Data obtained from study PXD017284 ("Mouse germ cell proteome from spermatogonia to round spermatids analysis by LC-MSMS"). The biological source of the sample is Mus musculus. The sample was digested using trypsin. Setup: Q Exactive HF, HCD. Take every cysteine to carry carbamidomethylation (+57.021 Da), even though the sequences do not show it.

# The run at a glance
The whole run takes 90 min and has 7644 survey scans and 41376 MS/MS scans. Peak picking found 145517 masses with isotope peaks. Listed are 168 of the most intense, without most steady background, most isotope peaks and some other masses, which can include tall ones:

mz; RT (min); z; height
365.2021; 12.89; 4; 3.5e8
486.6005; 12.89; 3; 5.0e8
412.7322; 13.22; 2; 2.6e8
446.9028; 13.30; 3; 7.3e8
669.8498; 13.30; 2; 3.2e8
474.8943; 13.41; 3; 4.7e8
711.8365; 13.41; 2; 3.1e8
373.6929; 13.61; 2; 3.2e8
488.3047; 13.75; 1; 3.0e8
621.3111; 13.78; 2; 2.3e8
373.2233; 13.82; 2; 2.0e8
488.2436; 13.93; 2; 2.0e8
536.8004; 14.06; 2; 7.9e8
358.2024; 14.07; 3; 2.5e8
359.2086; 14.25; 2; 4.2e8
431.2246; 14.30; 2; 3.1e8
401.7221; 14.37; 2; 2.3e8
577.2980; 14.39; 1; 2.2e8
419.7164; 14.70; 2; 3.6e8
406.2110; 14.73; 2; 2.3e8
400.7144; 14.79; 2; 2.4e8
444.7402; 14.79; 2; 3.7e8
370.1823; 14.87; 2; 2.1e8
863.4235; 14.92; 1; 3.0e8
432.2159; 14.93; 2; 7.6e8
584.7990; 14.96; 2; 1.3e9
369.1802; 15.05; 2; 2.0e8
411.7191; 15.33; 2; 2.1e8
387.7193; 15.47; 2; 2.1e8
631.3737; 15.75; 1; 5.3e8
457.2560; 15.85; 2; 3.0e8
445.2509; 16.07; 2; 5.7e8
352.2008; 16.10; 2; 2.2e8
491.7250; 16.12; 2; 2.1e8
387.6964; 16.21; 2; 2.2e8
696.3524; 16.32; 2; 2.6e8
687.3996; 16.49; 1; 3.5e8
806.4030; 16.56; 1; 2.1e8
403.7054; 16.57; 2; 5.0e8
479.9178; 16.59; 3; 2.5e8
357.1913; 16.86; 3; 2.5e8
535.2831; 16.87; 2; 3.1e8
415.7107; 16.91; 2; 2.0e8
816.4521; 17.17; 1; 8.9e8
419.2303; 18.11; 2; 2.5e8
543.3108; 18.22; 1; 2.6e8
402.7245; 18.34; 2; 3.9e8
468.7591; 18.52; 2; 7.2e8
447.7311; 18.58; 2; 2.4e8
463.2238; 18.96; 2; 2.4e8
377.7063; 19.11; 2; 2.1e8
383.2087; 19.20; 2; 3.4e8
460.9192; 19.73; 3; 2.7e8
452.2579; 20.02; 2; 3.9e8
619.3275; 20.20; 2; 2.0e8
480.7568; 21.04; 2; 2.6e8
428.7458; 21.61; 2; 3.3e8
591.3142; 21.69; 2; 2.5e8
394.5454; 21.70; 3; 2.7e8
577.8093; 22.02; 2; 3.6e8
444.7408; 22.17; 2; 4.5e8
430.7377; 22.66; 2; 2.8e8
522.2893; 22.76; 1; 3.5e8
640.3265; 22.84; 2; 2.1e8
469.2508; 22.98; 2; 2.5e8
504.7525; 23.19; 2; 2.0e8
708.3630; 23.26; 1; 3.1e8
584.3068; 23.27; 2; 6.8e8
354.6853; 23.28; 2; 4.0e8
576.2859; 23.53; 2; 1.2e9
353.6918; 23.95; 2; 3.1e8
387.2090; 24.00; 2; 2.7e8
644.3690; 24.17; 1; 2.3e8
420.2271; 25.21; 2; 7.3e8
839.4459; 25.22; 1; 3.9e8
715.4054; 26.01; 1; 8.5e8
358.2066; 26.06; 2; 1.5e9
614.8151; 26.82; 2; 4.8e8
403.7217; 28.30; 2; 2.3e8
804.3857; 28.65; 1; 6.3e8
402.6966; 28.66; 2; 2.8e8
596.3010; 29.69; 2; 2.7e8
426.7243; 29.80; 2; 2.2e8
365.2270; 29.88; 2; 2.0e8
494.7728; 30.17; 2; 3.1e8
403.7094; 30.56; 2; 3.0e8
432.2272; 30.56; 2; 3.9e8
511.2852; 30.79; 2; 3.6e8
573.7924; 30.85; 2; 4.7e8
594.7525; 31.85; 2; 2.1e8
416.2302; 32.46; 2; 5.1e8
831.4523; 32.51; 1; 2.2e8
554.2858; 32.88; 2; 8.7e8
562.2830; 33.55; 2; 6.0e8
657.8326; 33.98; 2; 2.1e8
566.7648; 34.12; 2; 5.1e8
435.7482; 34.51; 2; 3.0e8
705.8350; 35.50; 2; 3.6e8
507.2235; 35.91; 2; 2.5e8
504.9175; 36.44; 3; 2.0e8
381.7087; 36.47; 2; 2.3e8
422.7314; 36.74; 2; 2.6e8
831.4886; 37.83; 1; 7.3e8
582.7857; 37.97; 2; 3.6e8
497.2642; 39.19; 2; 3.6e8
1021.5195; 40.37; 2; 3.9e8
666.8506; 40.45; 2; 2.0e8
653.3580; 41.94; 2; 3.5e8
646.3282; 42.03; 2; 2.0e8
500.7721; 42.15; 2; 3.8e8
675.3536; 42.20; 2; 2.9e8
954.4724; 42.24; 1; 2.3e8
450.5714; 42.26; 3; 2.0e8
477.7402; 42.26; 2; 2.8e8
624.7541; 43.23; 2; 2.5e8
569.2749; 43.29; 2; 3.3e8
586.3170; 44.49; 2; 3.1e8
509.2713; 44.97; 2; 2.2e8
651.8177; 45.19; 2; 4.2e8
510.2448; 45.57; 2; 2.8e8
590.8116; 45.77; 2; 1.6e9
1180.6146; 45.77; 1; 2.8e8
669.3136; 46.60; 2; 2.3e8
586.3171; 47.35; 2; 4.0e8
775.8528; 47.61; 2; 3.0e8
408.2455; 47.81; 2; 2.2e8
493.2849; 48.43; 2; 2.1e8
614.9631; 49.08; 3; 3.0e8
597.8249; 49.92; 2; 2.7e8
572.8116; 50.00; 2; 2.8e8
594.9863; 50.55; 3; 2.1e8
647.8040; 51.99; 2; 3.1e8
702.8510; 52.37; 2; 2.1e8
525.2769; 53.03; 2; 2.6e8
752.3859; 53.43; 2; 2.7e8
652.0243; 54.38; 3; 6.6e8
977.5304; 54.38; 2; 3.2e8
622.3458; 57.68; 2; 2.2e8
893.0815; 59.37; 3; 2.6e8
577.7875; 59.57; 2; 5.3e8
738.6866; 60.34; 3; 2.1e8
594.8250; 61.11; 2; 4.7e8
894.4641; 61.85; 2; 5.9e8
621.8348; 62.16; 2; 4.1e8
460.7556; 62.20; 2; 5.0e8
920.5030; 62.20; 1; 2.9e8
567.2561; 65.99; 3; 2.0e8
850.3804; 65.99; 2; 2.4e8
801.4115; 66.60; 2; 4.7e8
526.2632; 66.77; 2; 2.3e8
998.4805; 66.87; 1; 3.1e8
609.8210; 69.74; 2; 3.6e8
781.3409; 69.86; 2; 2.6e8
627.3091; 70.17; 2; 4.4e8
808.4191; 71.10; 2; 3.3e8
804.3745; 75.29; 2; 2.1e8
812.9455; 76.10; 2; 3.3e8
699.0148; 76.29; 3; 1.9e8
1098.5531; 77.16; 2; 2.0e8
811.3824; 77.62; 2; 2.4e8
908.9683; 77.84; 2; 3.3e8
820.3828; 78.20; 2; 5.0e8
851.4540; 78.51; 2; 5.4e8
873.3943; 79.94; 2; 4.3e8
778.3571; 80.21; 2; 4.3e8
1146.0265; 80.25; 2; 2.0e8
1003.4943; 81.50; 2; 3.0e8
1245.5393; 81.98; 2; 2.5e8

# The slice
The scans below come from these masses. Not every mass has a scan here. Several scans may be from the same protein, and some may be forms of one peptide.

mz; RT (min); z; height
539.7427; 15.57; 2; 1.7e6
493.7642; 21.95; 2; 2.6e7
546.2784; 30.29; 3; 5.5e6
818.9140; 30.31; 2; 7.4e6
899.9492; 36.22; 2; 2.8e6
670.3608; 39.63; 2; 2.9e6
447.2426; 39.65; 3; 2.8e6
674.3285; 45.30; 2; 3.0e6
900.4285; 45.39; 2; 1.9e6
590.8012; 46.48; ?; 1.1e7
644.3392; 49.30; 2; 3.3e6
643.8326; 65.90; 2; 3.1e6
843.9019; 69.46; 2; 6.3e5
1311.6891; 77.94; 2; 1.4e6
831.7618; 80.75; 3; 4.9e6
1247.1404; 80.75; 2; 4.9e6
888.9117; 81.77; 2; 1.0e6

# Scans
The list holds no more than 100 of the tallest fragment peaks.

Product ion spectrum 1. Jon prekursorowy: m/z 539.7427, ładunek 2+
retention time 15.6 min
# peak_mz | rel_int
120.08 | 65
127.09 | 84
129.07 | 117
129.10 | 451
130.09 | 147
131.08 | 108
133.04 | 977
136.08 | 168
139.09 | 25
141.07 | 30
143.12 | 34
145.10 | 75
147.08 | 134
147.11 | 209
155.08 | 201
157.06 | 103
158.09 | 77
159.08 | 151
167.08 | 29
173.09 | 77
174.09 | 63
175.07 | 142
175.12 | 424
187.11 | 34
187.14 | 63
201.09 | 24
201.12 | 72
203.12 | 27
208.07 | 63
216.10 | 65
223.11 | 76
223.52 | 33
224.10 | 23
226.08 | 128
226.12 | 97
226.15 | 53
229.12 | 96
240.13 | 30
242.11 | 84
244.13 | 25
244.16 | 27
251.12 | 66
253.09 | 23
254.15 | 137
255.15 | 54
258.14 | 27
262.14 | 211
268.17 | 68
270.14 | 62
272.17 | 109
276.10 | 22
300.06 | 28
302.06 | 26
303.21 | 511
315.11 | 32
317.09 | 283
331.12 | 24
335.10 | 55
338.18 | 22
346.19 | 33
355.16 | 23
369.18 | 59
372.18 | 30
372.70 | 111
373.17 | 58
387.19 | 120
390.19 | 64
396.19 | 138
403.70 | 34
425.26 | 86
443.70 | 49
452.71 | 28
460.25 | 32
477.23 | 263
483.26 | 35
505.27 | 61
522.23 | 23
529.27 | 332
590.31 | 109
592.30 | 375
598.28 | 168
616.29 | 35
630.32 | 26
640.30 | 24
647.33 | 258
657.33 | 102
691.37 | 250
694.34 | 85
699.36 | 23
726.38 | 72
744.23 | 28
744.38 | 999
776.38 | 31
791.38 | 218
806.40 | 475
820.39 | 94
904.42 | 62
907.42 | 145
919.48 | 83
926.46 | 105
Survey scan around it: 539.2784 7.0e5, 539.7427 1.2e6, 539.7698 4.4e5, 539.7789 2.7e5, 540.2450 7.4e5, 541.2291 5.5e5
Fragment ions:
- 147.11: y1
- 262.14: y2
- 390.19: y3
- 477.23: y4
- 590.31: y5
- 647.33: y6
- 744.38: y7
- 372.70: y7++
- 904.42: y8
- 452.71: y8++
- 175.07: b2
- 335.10: b3
- 129.10: y1-H2O
- 130.09: y1-NH3
- 244.13: y2-H2O
- 372.18: y3-H2O
- 373.17: y3-NH3
- 630.32: y6-NH3
- 726.38: y7-H2O
- 443.70: y8-H2O++
- 157.06: b2-H2O
- 317.09: b3-H2O
- 147.08: a2
- 240.13: int. GLS-H2O
- 258.14: int. GLS
- 268.17: int. PGL
- 315.11: int. CPG
- 331.12: int. SQD
- 483.26: int. PGLSQ
- 598.28: int. PGLSQD
- 133.04: immonium C(cam)
Top candidate: SSCPGLSQDK
Certainty: 0.99
Likely co-fragmented peptide: GTIDVSSDKR (2+, m/z 539.28): b2 159.08, y1 175.12, y2 303.21, b4 387.19, y4 505.27, y5 592.30, y6 691.37, y7 806.40, y8 919.48

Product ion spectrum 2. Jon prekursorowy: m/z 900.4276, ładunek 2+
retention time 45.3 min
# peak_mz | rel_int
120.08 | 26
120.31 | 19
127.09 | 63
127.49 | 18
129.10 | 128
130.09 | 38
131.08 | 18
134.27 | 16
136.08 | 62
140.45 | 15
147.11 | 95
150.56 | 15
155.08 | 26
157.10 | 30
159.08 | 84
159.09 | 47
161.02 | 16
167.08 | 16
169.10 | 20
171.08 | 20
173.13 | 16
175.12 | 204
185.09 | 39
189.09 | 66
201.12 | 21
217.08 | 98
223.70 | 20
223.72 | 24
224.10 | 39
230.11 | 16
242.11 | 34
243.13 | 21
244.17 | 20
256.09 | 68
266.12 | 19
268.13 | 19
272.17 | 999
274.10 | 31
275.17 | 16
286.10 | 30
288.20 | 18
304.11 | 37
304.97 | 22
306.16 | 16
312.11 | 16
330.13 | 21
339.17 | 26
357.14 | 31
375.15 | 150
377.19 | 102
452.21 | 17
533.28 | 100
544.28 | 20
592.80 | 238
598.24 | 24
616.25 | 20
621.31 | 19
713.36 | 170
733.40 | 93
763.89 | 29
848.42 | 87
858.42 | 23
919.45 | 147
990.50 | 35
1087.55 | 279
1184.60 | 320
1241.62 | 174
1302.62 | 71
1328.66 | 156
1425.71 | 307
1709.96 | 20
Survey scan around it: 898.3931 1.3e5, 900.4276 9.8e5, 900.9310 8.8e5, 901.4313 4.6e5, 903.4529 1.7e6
Fragment ions:
- 175.12: y1
- 306.16: y2
- 377.19: y3
- 533.28: y5
- 733.40: y7
- 848.42: y8
- 919.45: y9
- 990.50: y10
- 1087.55: y11
- 544.28: y11++
- 1184.60: y12
- 592.80: y12++
- 1241.62: y13
- 621.31: y13++
- 1328.66: y14
- 1425.71: y15
- 713.36: y15++
- 763.89: y16++
- 159.08: b2
- 274.10: b3
- 375.15: b4
- 616.25: b7
- 256.09: b3-H2O
- 357.14: b4-H2O
- 598.24: b7-H2O
- 131.08: a2
- 127.09: int. GP-CO
- 129.10: int. VG-CO
- 155.08: int. GP
- 157.10: int. VG
- 167.08: int. PS-H2O
- 169.10: int. PA
- 173.13: int. TV-CO
- 185.09: int. PS
- 189.09: int. DT-CO
- 201.12: int. TV
- 217.08: int. DT
- 224.10: int. PSG-H2O
- 242.11: int. PSG
- 286.10: int. SDT-H2O
- 304.11: int. SDT
- 452.21: int. PPAAD
Top candidate: ASDTPSGPPAADTVGVAMR
Certainty: 0.99

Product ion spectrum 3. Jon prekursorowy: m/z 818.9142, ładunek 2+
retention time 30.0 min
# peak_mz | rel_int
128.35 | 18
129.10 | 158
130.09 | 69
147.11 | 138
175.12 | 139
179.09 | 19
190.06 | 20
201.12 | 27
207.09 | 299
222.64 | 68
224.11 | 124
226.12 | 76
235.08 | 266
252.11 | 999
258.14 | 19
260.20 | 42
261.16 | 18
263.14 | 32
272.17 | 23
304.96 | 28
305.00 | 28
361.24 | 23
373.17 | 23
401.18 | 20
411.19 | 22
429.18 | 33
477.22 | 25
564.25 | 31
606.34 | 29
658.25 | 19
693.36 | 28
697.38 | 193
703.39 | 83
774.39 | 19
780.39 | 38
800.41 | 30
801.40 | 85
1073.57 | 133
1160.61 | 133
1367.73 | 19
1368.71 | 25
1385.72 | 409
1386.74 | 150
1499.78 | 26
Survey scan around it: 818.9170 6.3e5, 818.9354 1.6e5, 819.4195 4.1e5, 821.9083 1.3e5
Fragment ions:
- 147.11: y1
- 260.20: y2
- 361.24: y3
- 606.34: y6
- 1073.57: y10
- 1160.61: y11
- 1385.72: y13
- 693.36: y13++
- 1499.78: y14
- 252.11: b2
- 477.22: b4
- 564.25: b5
- 774.39: b7
- 129.10: y1-H2O
- 130.09: y1-NH3
- 1367.73: y13-H2O
- 1368.71: y13-NH3
- 235.08: b2-NH3
- 224.11: a2
- 226.12: int. PQ
Top candidate: HNPQSPLQESSATLK
Certainty: 0.99

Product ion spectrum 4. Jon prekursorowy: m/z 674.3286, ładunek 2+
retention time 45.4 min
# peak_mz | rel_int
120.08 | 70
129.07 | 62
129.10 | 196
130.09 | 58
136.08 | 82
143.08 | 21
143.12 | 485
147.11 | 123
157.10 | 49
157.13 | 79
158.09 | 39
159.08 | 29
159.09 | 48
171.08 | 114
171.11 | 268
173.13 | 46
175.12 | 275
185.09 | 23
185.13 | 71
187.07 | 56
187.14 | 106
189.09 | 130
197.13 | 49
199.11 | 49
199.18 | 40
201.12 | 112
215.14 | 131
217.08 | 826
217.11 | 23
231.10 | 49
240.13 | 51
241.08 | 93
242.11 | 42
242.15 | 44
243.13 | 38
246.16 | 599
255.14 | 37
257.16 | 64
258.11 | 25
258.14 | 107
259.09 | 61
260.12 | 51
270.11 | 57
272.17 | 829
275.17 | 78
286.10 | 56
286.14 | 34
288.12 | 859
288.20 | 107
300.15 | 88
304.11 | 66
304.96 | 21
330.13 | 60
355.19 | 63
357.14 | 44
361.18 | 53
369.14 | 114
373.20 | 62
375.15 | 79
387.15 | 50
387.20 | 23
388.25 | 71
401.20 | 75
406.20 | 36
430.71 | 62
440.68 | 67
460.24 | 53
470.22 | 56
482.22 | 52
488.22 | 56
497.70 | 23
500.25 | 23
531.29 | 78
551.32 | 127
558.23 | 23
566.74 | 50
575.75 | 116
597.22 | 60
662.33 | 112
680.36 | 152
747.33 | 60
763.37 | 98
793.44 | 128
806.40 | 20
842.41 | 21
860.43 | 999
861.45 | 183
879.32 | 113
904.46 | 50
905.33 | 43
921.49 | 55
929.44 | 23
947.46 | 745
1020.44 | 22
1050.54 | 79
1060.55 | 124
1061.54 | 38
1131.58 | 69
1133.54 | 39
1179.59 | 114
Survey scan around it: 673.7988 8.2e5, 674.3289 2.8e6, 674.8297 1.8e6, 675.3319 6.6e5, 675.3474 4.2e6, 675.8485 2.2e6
Fragment ions:
- 175.12: y1
- 246.16: y2
- 361.18: y3
- 531.29: y5
- 662.33: y6
- 763.37: y7
- 860.43: y8
- 430.71: y8++
- 947.46: y9
- 1060.55: y10
- 1131.58: y11
- 217.08: b2
- 288.12: b3
- 158.09: y1-NH3
- 842.41: y8-H2O
- 929.44: y9-H2O
- 270.11: b3-H2O
- 470.22: b5-H2O
- 189.09: a2
- 260.12: a3
- 143.12: int. AV-CO
- 157.10: int. SP-CO
- 157.13: int. AL-CO
- 159.08: int. DA-CO
- 171.11: int. AV
- 173.13: int. LS-CO
- 185.09: int. SP
- 185.13: int. AL
- 187.07: int. DA
- 199.11: int. PT
- 201.12: int. LS
- 286.14: int. SPT
- 300.15: int. DAL
Top candidate: TDALSPTMAVDAR
Certainty: 0.99

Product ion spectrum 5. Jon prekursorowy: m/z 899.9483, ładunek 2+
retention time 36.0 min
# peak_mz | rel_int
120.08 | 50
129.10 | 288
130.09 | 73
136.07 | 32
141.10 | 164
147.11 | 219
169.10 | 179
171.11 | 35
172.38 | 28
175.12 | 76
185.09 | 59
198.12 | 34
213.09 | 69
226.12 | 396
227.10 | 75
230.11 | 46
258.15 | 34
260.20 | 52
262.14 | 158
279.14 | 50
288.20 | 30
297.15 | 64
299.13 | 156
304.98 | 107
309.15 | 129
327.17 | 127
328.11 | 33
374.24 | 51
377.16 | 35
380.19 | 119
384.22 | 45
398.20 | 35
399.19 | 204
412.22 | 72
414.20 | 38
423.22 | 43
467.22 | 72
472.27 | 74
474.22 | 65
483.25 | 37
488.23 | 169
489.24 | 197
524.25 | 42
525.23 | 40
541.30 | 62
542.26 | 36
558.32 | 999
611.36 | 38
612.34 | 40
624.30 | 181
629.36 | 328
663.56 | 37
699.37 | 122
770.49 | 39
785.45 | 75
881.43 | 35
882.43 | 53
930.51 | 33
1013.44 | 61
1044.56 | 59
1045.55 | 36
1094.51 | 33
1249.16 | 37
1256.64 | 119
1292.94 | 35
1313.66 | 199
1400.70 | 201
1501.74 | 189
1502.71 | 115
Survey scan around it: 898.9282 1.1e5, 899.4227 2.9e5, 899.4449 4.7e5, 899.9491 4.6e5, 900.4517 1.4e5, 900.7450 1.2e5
Fragment ions:
- 147.11: y1
- 260.20: y2
- 374.24: y3
- 558.32: y5
- 629.36: y6
- 930.51: y9
- 1044.56: y10
- 1256.64: y12
- 1313.66: y13
- 1400.70: y14
- 1501.74: y15
- 169.10: b2
- 297.15: b3
- 398.20: b4
- 542.26: b6
- 129.10: y1-H2O
- 130.09: y1-NH3
- 541.30: y5-NH3
- 611.36: y6-H2O
- 612.34: y6-NH3
- 279.14: b3-H2O
- 380.19: b4-H2O
- 467.22: b5-H2O
- 524.25: b6-H2O
- 525.23: b6-NH3
- 141.10: a2
- 185.09: int. PS
- 198.12: int. PQ-CO
- 213.09: int. PD
- 226.12: int. PQ
- 230.11: int. QT
- 299.13: int. PSN
- 309.15: int. PQT-H2O
- 327.17: int. PQT
- 412.22: int. PSNL
- 414.20: int. PQTS
Top candidate: APQTSGPDNSTLAPSNLK as its M+1 isotope
Certainty: 0.99

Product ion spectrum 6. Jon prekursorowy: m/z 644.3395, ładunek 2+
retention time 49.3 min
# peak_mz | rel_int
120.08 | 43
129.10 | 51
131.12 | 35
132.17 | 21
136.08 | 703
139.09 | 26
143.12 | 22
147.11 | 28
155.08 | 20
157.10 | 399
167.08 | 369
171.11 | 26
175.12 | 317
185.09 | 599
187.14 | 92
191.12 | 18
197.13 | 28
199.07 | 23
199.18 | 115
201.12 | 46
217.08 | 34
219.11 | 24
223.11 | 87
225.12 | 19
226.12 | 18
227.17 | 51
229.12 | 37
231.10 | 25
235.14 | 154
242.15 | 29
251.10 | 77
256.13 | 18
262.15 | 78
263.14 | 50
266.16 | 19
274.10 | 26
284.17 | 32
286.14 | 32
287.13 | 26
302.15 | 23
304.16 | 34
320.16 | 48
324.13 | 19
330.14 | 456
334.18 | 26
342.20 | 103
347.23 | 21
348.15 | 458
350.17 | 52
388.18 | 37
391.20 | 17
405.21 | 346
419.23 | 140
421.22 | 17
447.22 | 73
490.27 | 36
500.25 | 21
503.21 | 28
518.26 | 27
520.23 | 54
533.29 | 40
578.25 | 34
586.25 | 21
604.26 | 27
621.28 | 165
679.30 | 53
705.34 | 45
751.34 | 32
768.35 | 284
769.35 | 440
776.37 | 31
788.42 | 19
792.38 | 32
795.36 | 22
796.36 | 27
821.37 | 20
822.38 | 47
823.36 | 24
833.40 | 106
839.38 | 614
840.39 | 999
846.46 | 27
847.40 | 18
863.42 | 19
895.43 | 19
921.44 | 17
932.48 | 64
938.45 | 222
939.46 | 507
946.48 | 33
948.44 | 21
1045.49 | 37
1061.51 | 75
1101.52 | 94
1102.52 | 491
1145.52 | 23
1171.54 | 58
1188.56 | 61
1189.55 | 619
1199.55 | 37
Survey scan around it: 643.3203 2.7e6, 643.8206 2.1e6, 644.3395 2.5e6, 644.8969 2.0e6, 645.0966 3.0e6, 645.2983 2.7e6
Fragment ions:
- 147.11: y1
- 347.23: y3
- 533.29: y5
- 705.34: y7
- 776.37: y8
- 833.40: y9
- 946.48: y10
- 1061.51: y11
- 227.17: b2
- 342.20: b3
- 129.10: y1-H2O
- 199.18: a2
Top candidate: LLDLGAGDGEVTK
Certainty: 0.90

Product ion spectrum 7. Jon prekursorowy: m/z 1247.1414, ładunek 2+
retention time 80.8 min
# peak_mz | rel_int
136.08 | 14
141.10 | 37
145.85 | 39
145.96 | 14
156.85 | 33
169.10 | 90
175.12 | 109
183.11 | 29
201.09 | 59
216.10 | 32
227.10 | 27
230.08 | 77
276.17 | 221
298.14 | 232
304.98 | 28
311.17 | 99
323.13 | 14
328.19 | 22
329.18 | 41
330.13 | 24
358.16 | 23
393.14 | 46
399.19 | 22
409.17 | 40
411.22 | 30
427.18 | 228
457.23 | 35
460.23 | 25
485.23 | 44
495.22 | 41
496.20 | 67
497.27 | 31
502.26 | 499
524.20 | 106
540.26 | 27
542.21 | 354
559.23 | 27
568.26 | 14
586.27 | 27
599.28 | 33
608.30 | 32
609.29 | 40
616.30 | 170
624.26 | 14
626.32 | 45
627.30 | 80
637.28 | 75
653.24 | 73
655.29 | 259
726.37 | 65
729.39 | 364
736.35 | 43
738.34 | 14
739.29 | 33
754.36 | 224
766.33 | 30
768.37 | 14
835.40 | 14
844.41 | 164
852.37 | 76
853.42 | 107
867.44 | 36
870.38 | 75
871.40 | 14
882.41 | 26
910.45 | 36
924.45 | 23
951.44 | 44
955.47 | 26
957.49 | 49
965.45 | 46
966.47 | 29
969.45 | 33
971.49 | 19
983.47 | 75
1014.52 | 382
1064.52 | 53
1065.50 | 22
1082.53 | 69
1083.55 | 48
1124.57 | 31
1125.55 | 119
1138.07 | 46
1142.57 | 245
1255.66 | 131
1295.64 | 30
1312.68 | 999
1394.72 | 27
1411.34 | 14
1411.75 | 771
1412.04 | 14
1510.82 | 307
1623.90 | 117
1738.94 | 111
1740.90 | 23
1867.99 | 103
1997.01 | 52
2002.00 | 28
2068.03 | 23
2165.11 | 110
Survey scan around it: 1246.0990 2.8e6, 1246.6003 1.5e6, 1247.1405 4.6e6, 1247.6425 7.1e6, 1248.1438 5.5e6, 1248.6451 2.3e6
Fragment ions:
- 175.12: y1
- 276.17: y2
- 502.26: y4
- 616.30: y5
- 729.39: y6
- 844.41: y7
- 957.49: y8
- 1014.52: y9
- 1142.57: y10
- 1255.66: y11
- 1312.68: y12
- 1411.75: y13
- 1510.82: y14
- 1623.90: y15
- 1738.94: y16
- 1997.01: y18
- 2068.03: y19
- 2165.11: y20
- 329.18: b3
- 497.27: b5
- 626.32: b6
- 870.38: b8
- 983.47: b9
- 1082.53: b10
- 485.23: y4-NH3
- 599.28: y5-NH3
- 1124.57: y10-H2O
- 1125.55: y10-NH3
- 1295.64: y12-NH3
- 1394.72: y13-NH3
- 1138.07: y21-H2O++
- 183.11: b2-H2O
- 311.17: b3-H2O
- 608.30: b6-H2O
- 852.37: b8-H2O
- 965.45: b9-H2O
- 1064.52: b10-H2O
- 1065.50: b10-NH3
- 955.47: a9
- 141.10: int. PA-CO
- 169.10: int. PA
- 201.09: int. AE
- 216.10: int. SQ
- 227.10: int. PE
- 298.14: int. PAE
- 328.19: int. DLV
- 330.13: int. AEE
- 358.16: int. EDL
- 427.18: int. PAEE
- 457.23: int. EDLV
- 542.21: int. PAEED
- 655.29: int. PAEEDL
Top candidate: LSQPAEEDLVVGLQGLDLNPETR
Certainty: 0.99

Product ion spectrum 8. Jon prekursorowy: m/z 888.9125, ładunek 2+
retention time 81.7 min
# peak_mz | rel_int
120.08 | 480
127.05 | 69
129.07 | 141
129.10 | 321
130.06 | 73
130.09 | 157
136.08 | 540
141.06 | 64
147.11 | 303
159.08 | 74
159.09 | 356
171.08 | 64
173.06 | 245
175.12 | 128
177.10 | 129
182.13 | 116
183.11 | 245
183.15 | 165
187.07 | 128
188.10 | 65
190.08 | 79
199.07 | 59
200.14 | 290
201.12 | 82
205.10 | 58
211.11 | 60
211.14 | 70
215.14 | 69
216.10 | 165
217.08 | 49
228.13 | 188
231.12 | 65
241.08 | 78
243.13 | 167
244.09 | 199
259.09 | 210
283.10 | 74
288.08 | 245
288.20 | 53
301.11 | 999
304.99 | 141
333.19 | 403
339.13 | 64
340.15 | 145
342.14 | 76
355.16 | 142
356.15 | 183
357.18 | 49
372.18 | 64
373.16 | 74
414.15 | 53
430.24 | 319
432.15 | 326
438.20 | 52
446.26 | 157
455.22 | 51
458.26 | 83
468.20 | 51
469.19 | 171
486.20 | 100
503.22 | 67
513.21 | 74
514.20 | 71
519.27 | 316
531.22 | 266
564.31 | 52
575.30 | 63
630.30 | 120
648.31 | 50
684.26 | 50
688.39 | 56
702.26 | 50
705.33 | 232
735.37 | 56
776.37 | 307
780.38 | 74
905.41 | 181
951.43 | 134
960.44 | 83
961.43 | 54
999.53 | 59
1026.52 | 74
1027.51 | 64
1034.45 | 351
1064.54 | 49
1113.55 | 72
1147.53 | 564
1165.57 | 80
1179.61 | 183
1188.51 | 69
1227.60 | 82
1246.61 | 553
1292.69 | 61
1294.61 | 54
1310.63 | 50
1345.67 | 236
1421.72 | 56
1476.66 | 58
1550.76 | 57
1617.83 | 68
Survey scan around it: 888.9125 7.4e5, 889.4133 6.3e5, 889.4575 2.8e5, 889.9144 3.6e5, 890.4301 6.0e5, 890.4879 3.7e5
Fragment ions:
- 147.11: y1
- 333.19: y2
- 519.27: y3
- 648.31: y4
- 705.33: y5
- 776.37: y6
- 905.41: y7
- 1034.45: y8
- 1147.53: y9
- 1246.61: y10
- 1345.67: y11
- 173.06: b2
- 301.11: b3
- 432.15: b4
- 531.22: b5
- 129.10: y1-H2O
- 130.09: y1-NH3
- 630.30: y4-H2O
- 283.10: b3-H2O
- 414.15: b4-H2O
- 513.21: b5-H2O
- 514.20: b5-NH3
- 503.22: a5
- 129.07: int. AG
- 159.08: int. GE-CO
- 187.07: int. GE
- 215.14: int. LE-CO
- 216.10: int. DQ-CO
- 231.12: int. MV
- 241.08: int. EE-H2O
- 243.13: int. LE
- 244.09: int. DQ
- 259.09: int. EE
- 159.09: immonium W
Top candidate: GDQMVVLEEAGEWWK
Certainty: 0.99
Likely co-fragmented peptide: QVEELYQSLLELGEK (2+, m/z 889.46): b2 228.13, b3 357.18, y4 446.26, y5 575.30, y6 688.39

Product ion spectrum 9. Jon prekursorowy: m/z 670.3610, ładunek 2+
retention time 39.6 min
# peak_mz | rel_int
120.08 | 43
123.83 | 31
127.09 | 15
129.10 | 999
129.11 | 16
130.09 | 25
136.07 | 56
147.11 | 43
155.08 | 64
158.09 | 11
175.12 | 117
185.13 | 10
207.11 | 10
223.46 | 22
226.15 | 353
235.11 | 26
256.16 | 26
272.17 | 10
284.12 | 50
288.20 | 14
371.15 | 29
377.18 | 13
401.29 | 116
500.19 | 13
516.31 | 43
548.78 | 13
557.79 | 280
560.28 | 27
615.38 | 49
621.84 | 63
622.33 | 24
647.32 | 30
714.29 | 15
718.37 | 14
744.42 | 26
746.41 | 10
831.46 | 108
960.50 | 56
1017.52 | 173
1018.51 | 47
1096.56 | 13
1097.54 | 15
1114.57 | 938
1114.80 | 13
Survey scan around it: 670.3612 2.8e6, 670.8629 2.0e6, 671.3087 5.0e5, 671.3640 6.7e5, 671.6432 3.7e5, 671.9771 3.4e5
Fragment ions:
- 175.12: y1
- 288.20: y2
- 401.29: y3
- 516.31: y4
- 615.38: y5
- 744.42: y6
- 831.46: y7
- 960.50: y8
- 1017.52: y9
- 1114.57: y10
- 557.79: y10++
- 621.84: y11++
- 226.15: b2
- 158.09: y1-NH3
- 1096.56: y10-H2O
- 1097.54: y10-NH3
- 548.78: y10-H2O++
- 127.09: int. PG-CO
- 155.08: int. PG
- 284.12: int. PGE
- 371.15: int. PGES
- 500.19: int. PGESE
Top candidate: PKPGESEVDLLR
Certainty: 0.99

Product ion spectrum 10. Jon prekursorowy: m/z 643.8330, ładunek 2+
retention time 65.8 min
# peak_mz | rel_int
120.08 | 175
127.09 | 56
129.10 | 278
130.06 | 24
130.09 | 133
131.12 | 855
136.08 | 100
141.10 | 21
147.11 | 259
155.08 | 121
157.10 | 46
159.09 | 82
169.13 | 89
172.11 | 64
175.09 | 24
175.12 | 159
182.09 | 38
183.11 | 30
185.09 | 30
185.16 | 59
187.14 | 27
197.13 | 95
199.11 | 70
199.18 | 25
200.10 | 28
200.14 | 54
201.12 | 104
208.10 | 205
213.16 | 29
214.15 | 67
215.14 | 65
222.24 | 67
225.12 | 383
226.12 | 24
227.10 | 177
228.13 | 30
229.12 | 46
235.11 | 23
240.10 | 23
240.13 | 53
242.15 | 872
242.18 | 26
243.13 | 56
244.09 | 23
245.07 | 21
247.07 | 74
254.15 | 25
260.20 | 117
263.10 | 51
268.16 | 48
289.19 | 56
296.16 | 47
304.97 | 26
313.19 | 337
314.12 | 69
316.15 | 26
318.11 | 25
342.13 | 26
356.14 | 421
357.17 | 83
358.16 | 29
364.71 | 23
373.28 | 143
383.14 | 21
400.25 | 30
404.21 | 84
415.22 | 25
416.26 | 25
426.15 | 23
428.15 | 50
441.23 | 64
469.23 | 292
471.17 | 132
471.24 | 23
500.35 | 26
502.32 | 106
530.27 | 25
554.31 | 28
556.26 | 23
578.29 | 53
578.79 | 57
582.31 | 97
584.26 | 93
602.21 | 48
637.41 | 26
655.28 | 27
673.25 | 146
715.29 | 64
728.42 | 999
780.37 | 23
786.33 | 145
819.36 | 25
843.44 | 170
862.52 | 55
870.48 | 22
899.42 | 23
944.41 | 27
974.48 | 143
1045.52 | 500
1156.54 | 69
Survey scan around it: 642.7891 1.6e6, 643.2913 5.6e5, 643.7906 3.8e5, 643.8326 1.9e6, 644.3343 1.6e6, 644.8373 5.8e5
Fragment ions:
- 147.11: y1
- 260.20: y2
- 373.28: y3
- 502.32: y4
- 728.42: y6
- 364.71: y6++
- 843.44: y7
- 974.48: y8
- 1045.52: y9
- 242.15: b2
- 313.19: b3
- 129.10: y1-H2O
- 130.09: y1-NH3
- 1156.54: y10-NH3
- 578.29: y10-H2O++
- 225.12: b2-NH3
- 296.16: b3-NH3
- 214.15: a2
- 172.11: int. QA-CO
- 199.11: int. PE-CO
- 200.10: int. QA
- 215.14: int. EI-CO
- 227.10: int. PE
- 243.13: int. EI
- 247.07: int. MD
- 318.11: int. AMD
- 342.13: int. DPE
- 356.14: int. PEE
- 469.23: int. PEEI
- 471.17: int. DPEE
- 582.31: int. PEEIL
- 578.79: y10-H2O++ M+1
Top candidate: LQAMDPEEILK
Certainty: 0.99

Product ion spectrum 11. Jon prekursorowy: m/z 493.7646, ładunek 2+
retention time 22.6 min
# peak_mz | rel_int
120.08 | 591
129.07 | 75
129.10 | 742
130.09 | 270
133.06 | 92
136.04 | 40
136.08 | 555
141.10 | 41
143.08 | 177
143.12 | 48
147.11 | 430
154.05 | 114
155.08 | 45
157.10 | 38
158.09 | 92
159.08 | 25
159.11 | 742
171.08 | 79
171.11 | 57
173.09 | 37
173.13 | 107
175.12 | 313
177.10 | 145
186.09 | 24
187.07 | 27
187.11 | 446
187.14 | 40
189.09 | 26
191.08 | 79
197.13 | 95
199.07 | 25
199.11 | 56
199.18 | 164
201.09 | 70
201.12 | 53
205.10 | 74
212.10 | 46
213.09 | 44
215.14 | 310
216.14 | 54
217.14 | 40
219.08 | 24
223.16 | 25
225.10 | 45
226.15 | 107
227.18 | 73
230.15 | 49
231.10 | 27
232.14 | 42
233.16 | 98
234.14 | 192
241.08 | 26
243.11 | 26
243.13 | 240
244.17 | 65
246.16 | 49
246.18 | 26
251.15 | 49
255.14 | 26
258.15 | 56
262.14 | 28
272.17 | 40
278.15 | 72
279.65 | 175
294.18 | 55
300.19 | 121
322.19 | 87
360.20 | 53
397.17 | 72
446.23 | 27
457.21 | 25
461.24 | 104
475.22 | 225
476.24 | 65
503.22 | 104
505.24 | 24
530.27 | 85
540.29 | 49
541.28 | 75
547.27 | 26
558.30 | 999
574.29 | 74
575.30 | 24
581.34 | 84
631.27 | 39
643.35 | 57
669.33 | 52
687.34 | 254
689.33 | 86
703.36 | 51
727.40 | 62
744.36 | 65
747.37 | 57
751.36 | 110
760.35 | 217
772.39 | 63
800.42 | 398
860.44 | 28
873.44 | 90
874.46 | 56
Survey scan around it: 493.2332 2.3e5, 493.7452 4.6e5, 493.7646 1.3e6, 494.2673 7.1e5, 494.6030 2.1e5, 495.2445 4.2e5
Fragment ions:
- 175.12: y1
- 232.14: y2
- 360.20: y3
- 461.24: y4
- 558.30: y5
- 279.65: y5++
- 687.34: y6
- 800.42: y7
- 187.11: b2
- 300.19: b3
- 158.09: y1-NH3
- 540.29: y5-H2O
- 669.33: y6-H2O
- 159.11: a2
Top candidate: SVLEPTQGR
Certainty: 0.99

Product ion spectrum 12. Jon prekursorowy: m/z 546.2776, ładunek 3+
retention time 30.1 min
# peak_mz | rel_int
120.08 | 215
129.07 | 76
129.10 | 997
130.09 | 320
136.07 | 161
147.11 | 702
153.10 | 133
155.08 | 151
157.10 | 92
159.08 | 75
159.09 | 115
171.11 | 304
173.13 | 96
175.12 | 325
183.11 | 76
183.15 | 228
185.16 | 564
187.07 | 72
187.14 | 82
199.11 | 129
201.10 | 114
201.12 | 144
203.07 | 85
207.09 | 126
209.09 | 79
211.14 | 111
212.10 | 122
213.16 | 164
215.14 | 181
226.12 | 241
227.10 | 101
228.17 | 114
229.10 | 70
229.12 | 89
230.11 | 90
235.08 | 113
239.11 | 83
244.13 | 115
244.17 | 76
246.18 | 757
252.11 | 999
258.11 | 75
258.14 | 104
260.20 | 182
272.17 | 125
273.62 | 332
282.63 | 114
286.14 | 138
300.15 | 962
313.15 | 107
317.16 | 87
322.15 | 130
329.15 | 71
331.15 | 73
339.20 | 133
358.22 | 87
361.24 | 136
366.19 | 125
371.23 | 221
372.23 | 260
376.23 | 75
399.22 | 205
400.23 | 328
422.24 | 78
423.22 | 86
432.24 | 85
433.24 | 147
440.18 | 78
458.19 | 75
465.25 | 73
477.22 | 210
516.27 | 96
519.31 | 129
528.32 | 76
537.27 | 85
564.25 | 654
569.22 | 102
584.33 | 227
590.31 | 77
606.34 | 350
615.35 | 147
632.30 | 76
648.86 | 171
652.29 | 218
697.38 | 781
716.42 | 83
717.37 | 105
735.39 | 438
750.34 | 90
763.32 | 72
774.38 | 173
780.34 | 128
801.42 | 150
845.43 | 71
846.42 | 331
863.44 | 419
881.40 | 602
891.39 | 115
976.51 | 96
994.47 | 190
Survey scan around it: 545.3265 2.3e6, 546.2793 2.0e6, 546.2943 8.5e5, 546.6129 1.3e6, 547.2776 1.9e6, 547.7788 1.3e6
The same neutral mass as scan 3, in a different charge state and at about the same time. Recurring here: that scan's b2, b4, b5, b7, y1, y2, y3 and y6.
Fragment ions:
- 147.11: y1
- 260.20: y2
- 361.24: y3
- 519.31: y5
- 606.34: y6
- 735.39: y7
- 863.44: y8
- 252.11: b2
- 477.22: b4
- 239.11: b4++
- 564.25: b5
- 282.63: b5++
- 331.15: b6++
- 774.38: b7
- 129.10: y1-H2O
- 130.09: y1-NH3
- 717.37: y7-H2O
- 845.43: y8-H2O
- 846.42: y8-NH3
- 423.22: y8-H2O++
- 235.08: b2-NH3
- 273.62: b5-H2O++
- 322.15: b6-H2O++
- 313.15: int. PQS
- 339.20: int. PLQ
Top candidate: HNPQSPLQESSATLK
Certainty: 0.99

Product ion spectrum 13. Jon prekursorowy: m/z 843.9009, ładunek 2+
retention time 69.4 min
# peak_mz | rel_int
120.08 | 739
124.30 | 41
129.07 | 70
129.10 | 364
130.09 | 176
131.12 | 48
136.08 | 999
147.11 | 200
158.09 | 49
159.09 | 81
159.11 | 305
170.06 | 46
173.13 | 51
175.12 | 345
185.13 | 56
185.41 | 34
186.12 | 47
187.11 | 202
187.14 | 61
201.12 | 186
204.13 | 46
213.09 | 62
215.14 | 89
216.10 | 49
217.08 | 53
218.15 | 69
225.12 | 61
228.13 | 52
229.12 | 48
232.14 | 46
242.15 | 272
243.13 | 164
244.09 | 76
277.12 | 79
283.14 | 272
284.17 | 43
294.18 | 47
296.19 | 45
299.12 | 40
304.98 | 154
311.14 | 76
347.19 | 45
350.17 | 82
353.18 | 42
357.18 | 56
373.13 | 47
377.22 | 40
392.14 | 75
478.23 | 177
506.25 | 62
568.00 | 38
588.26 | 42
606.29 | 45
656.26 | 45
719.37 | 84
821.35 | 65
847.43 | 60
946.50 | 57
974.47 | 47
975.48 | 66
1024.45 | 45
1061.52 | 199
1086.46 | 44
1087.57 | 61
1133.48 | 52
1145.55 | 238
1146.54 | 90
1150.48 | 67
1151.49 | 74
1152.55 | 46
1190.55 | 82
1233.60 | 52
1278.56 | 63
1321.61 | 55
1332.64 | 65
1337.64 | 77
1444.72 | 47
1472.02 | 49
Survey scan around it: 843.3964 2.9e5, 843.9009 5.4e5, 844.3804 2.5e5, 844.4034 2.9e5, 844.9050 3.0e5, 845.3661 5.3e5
Fragment ions:
- 147.11: y1
- 218.15: y2
- 347.19: y3
- 478.23: y4
- 606.29: y5
- 719.37: y6
- 847.43: y7
- 946.50: y8
- 1061.52: y9
- 1190.55: y10
- 1337.64: y11
- 187.11: b2
- 350.17: b3
- 129.10: y1-H2O
- 130.09: y1-NH3
- 201.12: y2-NH3
- 159.11: a2
- 228.13: int. VQ
- 242.15: int. QL
- 277.12: int. FE
- 283.14: int. YF-CO
- 311.14: int. YF
- 392.14: int. FED
- 120.08: immonium F
- 136.08: immonium Y
Top candidate: SVYFEDVQLQMEAK
Certainty: 0.99

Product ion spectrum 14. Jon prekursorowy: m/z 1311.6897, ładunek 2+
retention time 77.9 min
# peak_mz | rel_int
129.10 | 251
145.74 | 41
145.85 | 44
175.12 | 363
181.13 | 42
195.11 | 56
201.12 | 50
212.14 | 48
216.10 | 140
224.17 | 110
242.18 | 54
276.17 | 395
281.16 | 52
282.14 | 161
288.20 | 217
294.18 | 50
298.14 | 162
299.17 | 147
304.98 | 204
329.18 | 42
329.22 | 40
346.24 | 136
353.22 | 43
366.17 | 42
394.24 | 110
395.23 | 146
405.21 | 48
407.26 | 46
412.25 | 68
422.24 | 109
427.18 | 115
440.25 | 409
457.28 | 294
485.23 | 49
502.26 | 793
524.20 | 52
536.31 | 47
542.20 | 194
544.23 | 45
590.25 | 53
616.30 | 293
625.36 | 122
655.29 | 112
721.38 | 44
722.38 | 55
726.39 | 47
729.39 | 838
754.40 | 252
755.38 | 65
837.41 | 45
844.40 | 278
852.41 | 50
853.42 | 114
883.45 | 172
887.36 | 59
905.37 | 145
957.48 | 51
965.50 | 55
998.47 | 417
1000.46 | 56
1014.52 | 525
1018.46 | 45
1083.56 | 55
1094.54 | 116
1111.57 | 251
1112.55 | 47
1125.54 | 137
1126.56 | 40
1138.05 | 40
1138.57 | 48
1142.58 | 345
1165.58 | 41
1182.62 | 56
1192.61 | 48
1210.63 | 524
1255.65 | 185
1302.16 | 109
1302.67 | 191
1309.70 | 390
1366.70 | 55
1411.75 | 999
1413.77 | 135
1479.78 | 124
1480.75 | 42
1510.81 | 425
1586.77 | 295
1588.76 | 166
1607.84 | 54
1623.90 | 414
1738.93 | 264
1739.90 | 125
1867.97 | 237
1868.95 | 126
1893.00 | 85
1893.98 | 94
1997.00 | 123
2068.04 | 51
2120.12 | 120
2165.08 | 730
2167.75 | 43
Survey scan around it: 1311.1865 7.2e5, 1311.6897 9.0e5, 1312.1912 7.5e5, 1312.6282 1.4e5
Fragment ions:
- 175.12: y1
- 276.17: y2
- 405.21: y3
- 502.26: y4
- 616.30: y5
- 729.39: y6
- 844.40: y7
- 957.48: y8
- 1014.52: y9
- 1142.58: y10
- 1255.65: y11
- 1411.75: y13
- 1510.81: y14
- 1623.90: y15
- 1738.93: y16
- 1867.97: y17
- 1997.00: y18
- 2068.04: y19
- 2165.08: y20
- 242.18: b2
- 329.22: b3
- 457.28: b4
- 625.36: b6
- 754.40: b7
- 883.45: b8
- 998.47: b9
- 1111.57: b10
- 1210.63: b11
- 1309.70: b12
- 1366.70: b13
- 1479.78: b14
- 1607.84: b15
- 1893.00: b18
- 2120.12: b20
- 485.23: y4-NH3
- 1125.54: y10-NH3
- 1138.57: y21-NH3++
- 224.17: b2-H2O
- 440.25: b4-NH3
- 536.31: b5-H2O
- 1094.54: b10-NH3
- 1192.61: b11-H2O
- 1083.56: a10
- 1302.16: p-H2O++
- 1302.67: p-NH3++
- 201.12: int. LS
- 216.10: int. SQ
- 298.14: int. PAE
- 299.17: int. GLQ
- 329.18: int. LSQ
- 412.25: int. LQGL
- 427.18: int. PAEE
- 542.20: int. PAEED
- 655.29: int. PAEEDL
Top candidate: KLSQPAEEDLVVGLQGLDLNPETR as its M+1 isotope
Certainty: 0.99

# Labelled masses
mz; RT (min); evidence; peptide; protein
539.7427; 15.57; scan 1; SSCPGLSQDK; Zfp217
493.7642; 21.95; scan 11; SVLEPTQGR; Mettl9
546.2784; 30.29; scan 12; HNPQSPLQESSATLK; Hdac6
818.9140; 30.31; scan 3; HNPQSPLQESSATLK; Hdac6
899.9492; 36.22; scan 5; APQTSGPDNSTLAPSNLK as its M+1 isotope; Zfp217
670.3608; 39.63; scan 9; PKPGESEVDLLR; Rpap1
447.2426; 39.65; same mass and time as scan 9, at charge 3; PKPGESEVDLLR; Rpap1
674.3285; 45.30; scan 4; TDALSPTMAVDAR; Zfp217
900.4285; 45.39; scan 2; ASDTPSGPPAADTVGVAMR; Rpap1
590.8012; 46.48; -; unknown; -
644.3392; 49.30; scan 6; LLDLGAGDGEVTK; Mettl9
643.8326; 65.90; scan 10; LQAMDPEEILK; Rpap1
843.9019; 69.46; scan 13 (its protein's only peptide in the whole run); SVYFEDVQLQMEAK; Eef2k (rests on one peptide)
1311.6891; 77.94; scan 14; KLSQPAEEDLVVGLQGLDLNPETR as its M+1 isotope; Hdac6
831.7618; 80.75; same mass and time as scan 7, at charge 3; LSQPAEEDLVVGLQGLDLNPETR; Hdac6
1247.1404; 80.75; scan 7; LSQPAEEDLVVGLQGLDLNPETR; Hdac6
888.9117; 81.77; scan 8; GDQMVVLEEAGEWWK; Hck

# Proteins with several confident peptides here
- Scans 1, 4 and 5: 3 peptides of Zinc finger protein 217 (Zfp217, Q3U0X6). These scans cover residues 347-356, 411-423 and 796-813 of its 1041 residues.
- Scans 2, 9 and 10: 3 peptides of RNA polymerase II-associated protein 1 (Rpap1, Q80TE0). These scans cover residues 6-17, 235-245 and 1129-1147 of its 1409 residues.
- Scans 3, 7, 12 and 14: 3 peptides of Protein deacetylase HDAC6 (Hdac6, Q9Z2V5). These scans cover residues 17-31 and 57-80 of its 1149 residues.
- Scans 6 and 11: 2 peptides of Protein-L-histidine N-pros-methyltransferase (Mettl9, Q9EPL4). These scans cover residues 149-161 and 227-235 of its 318 residues.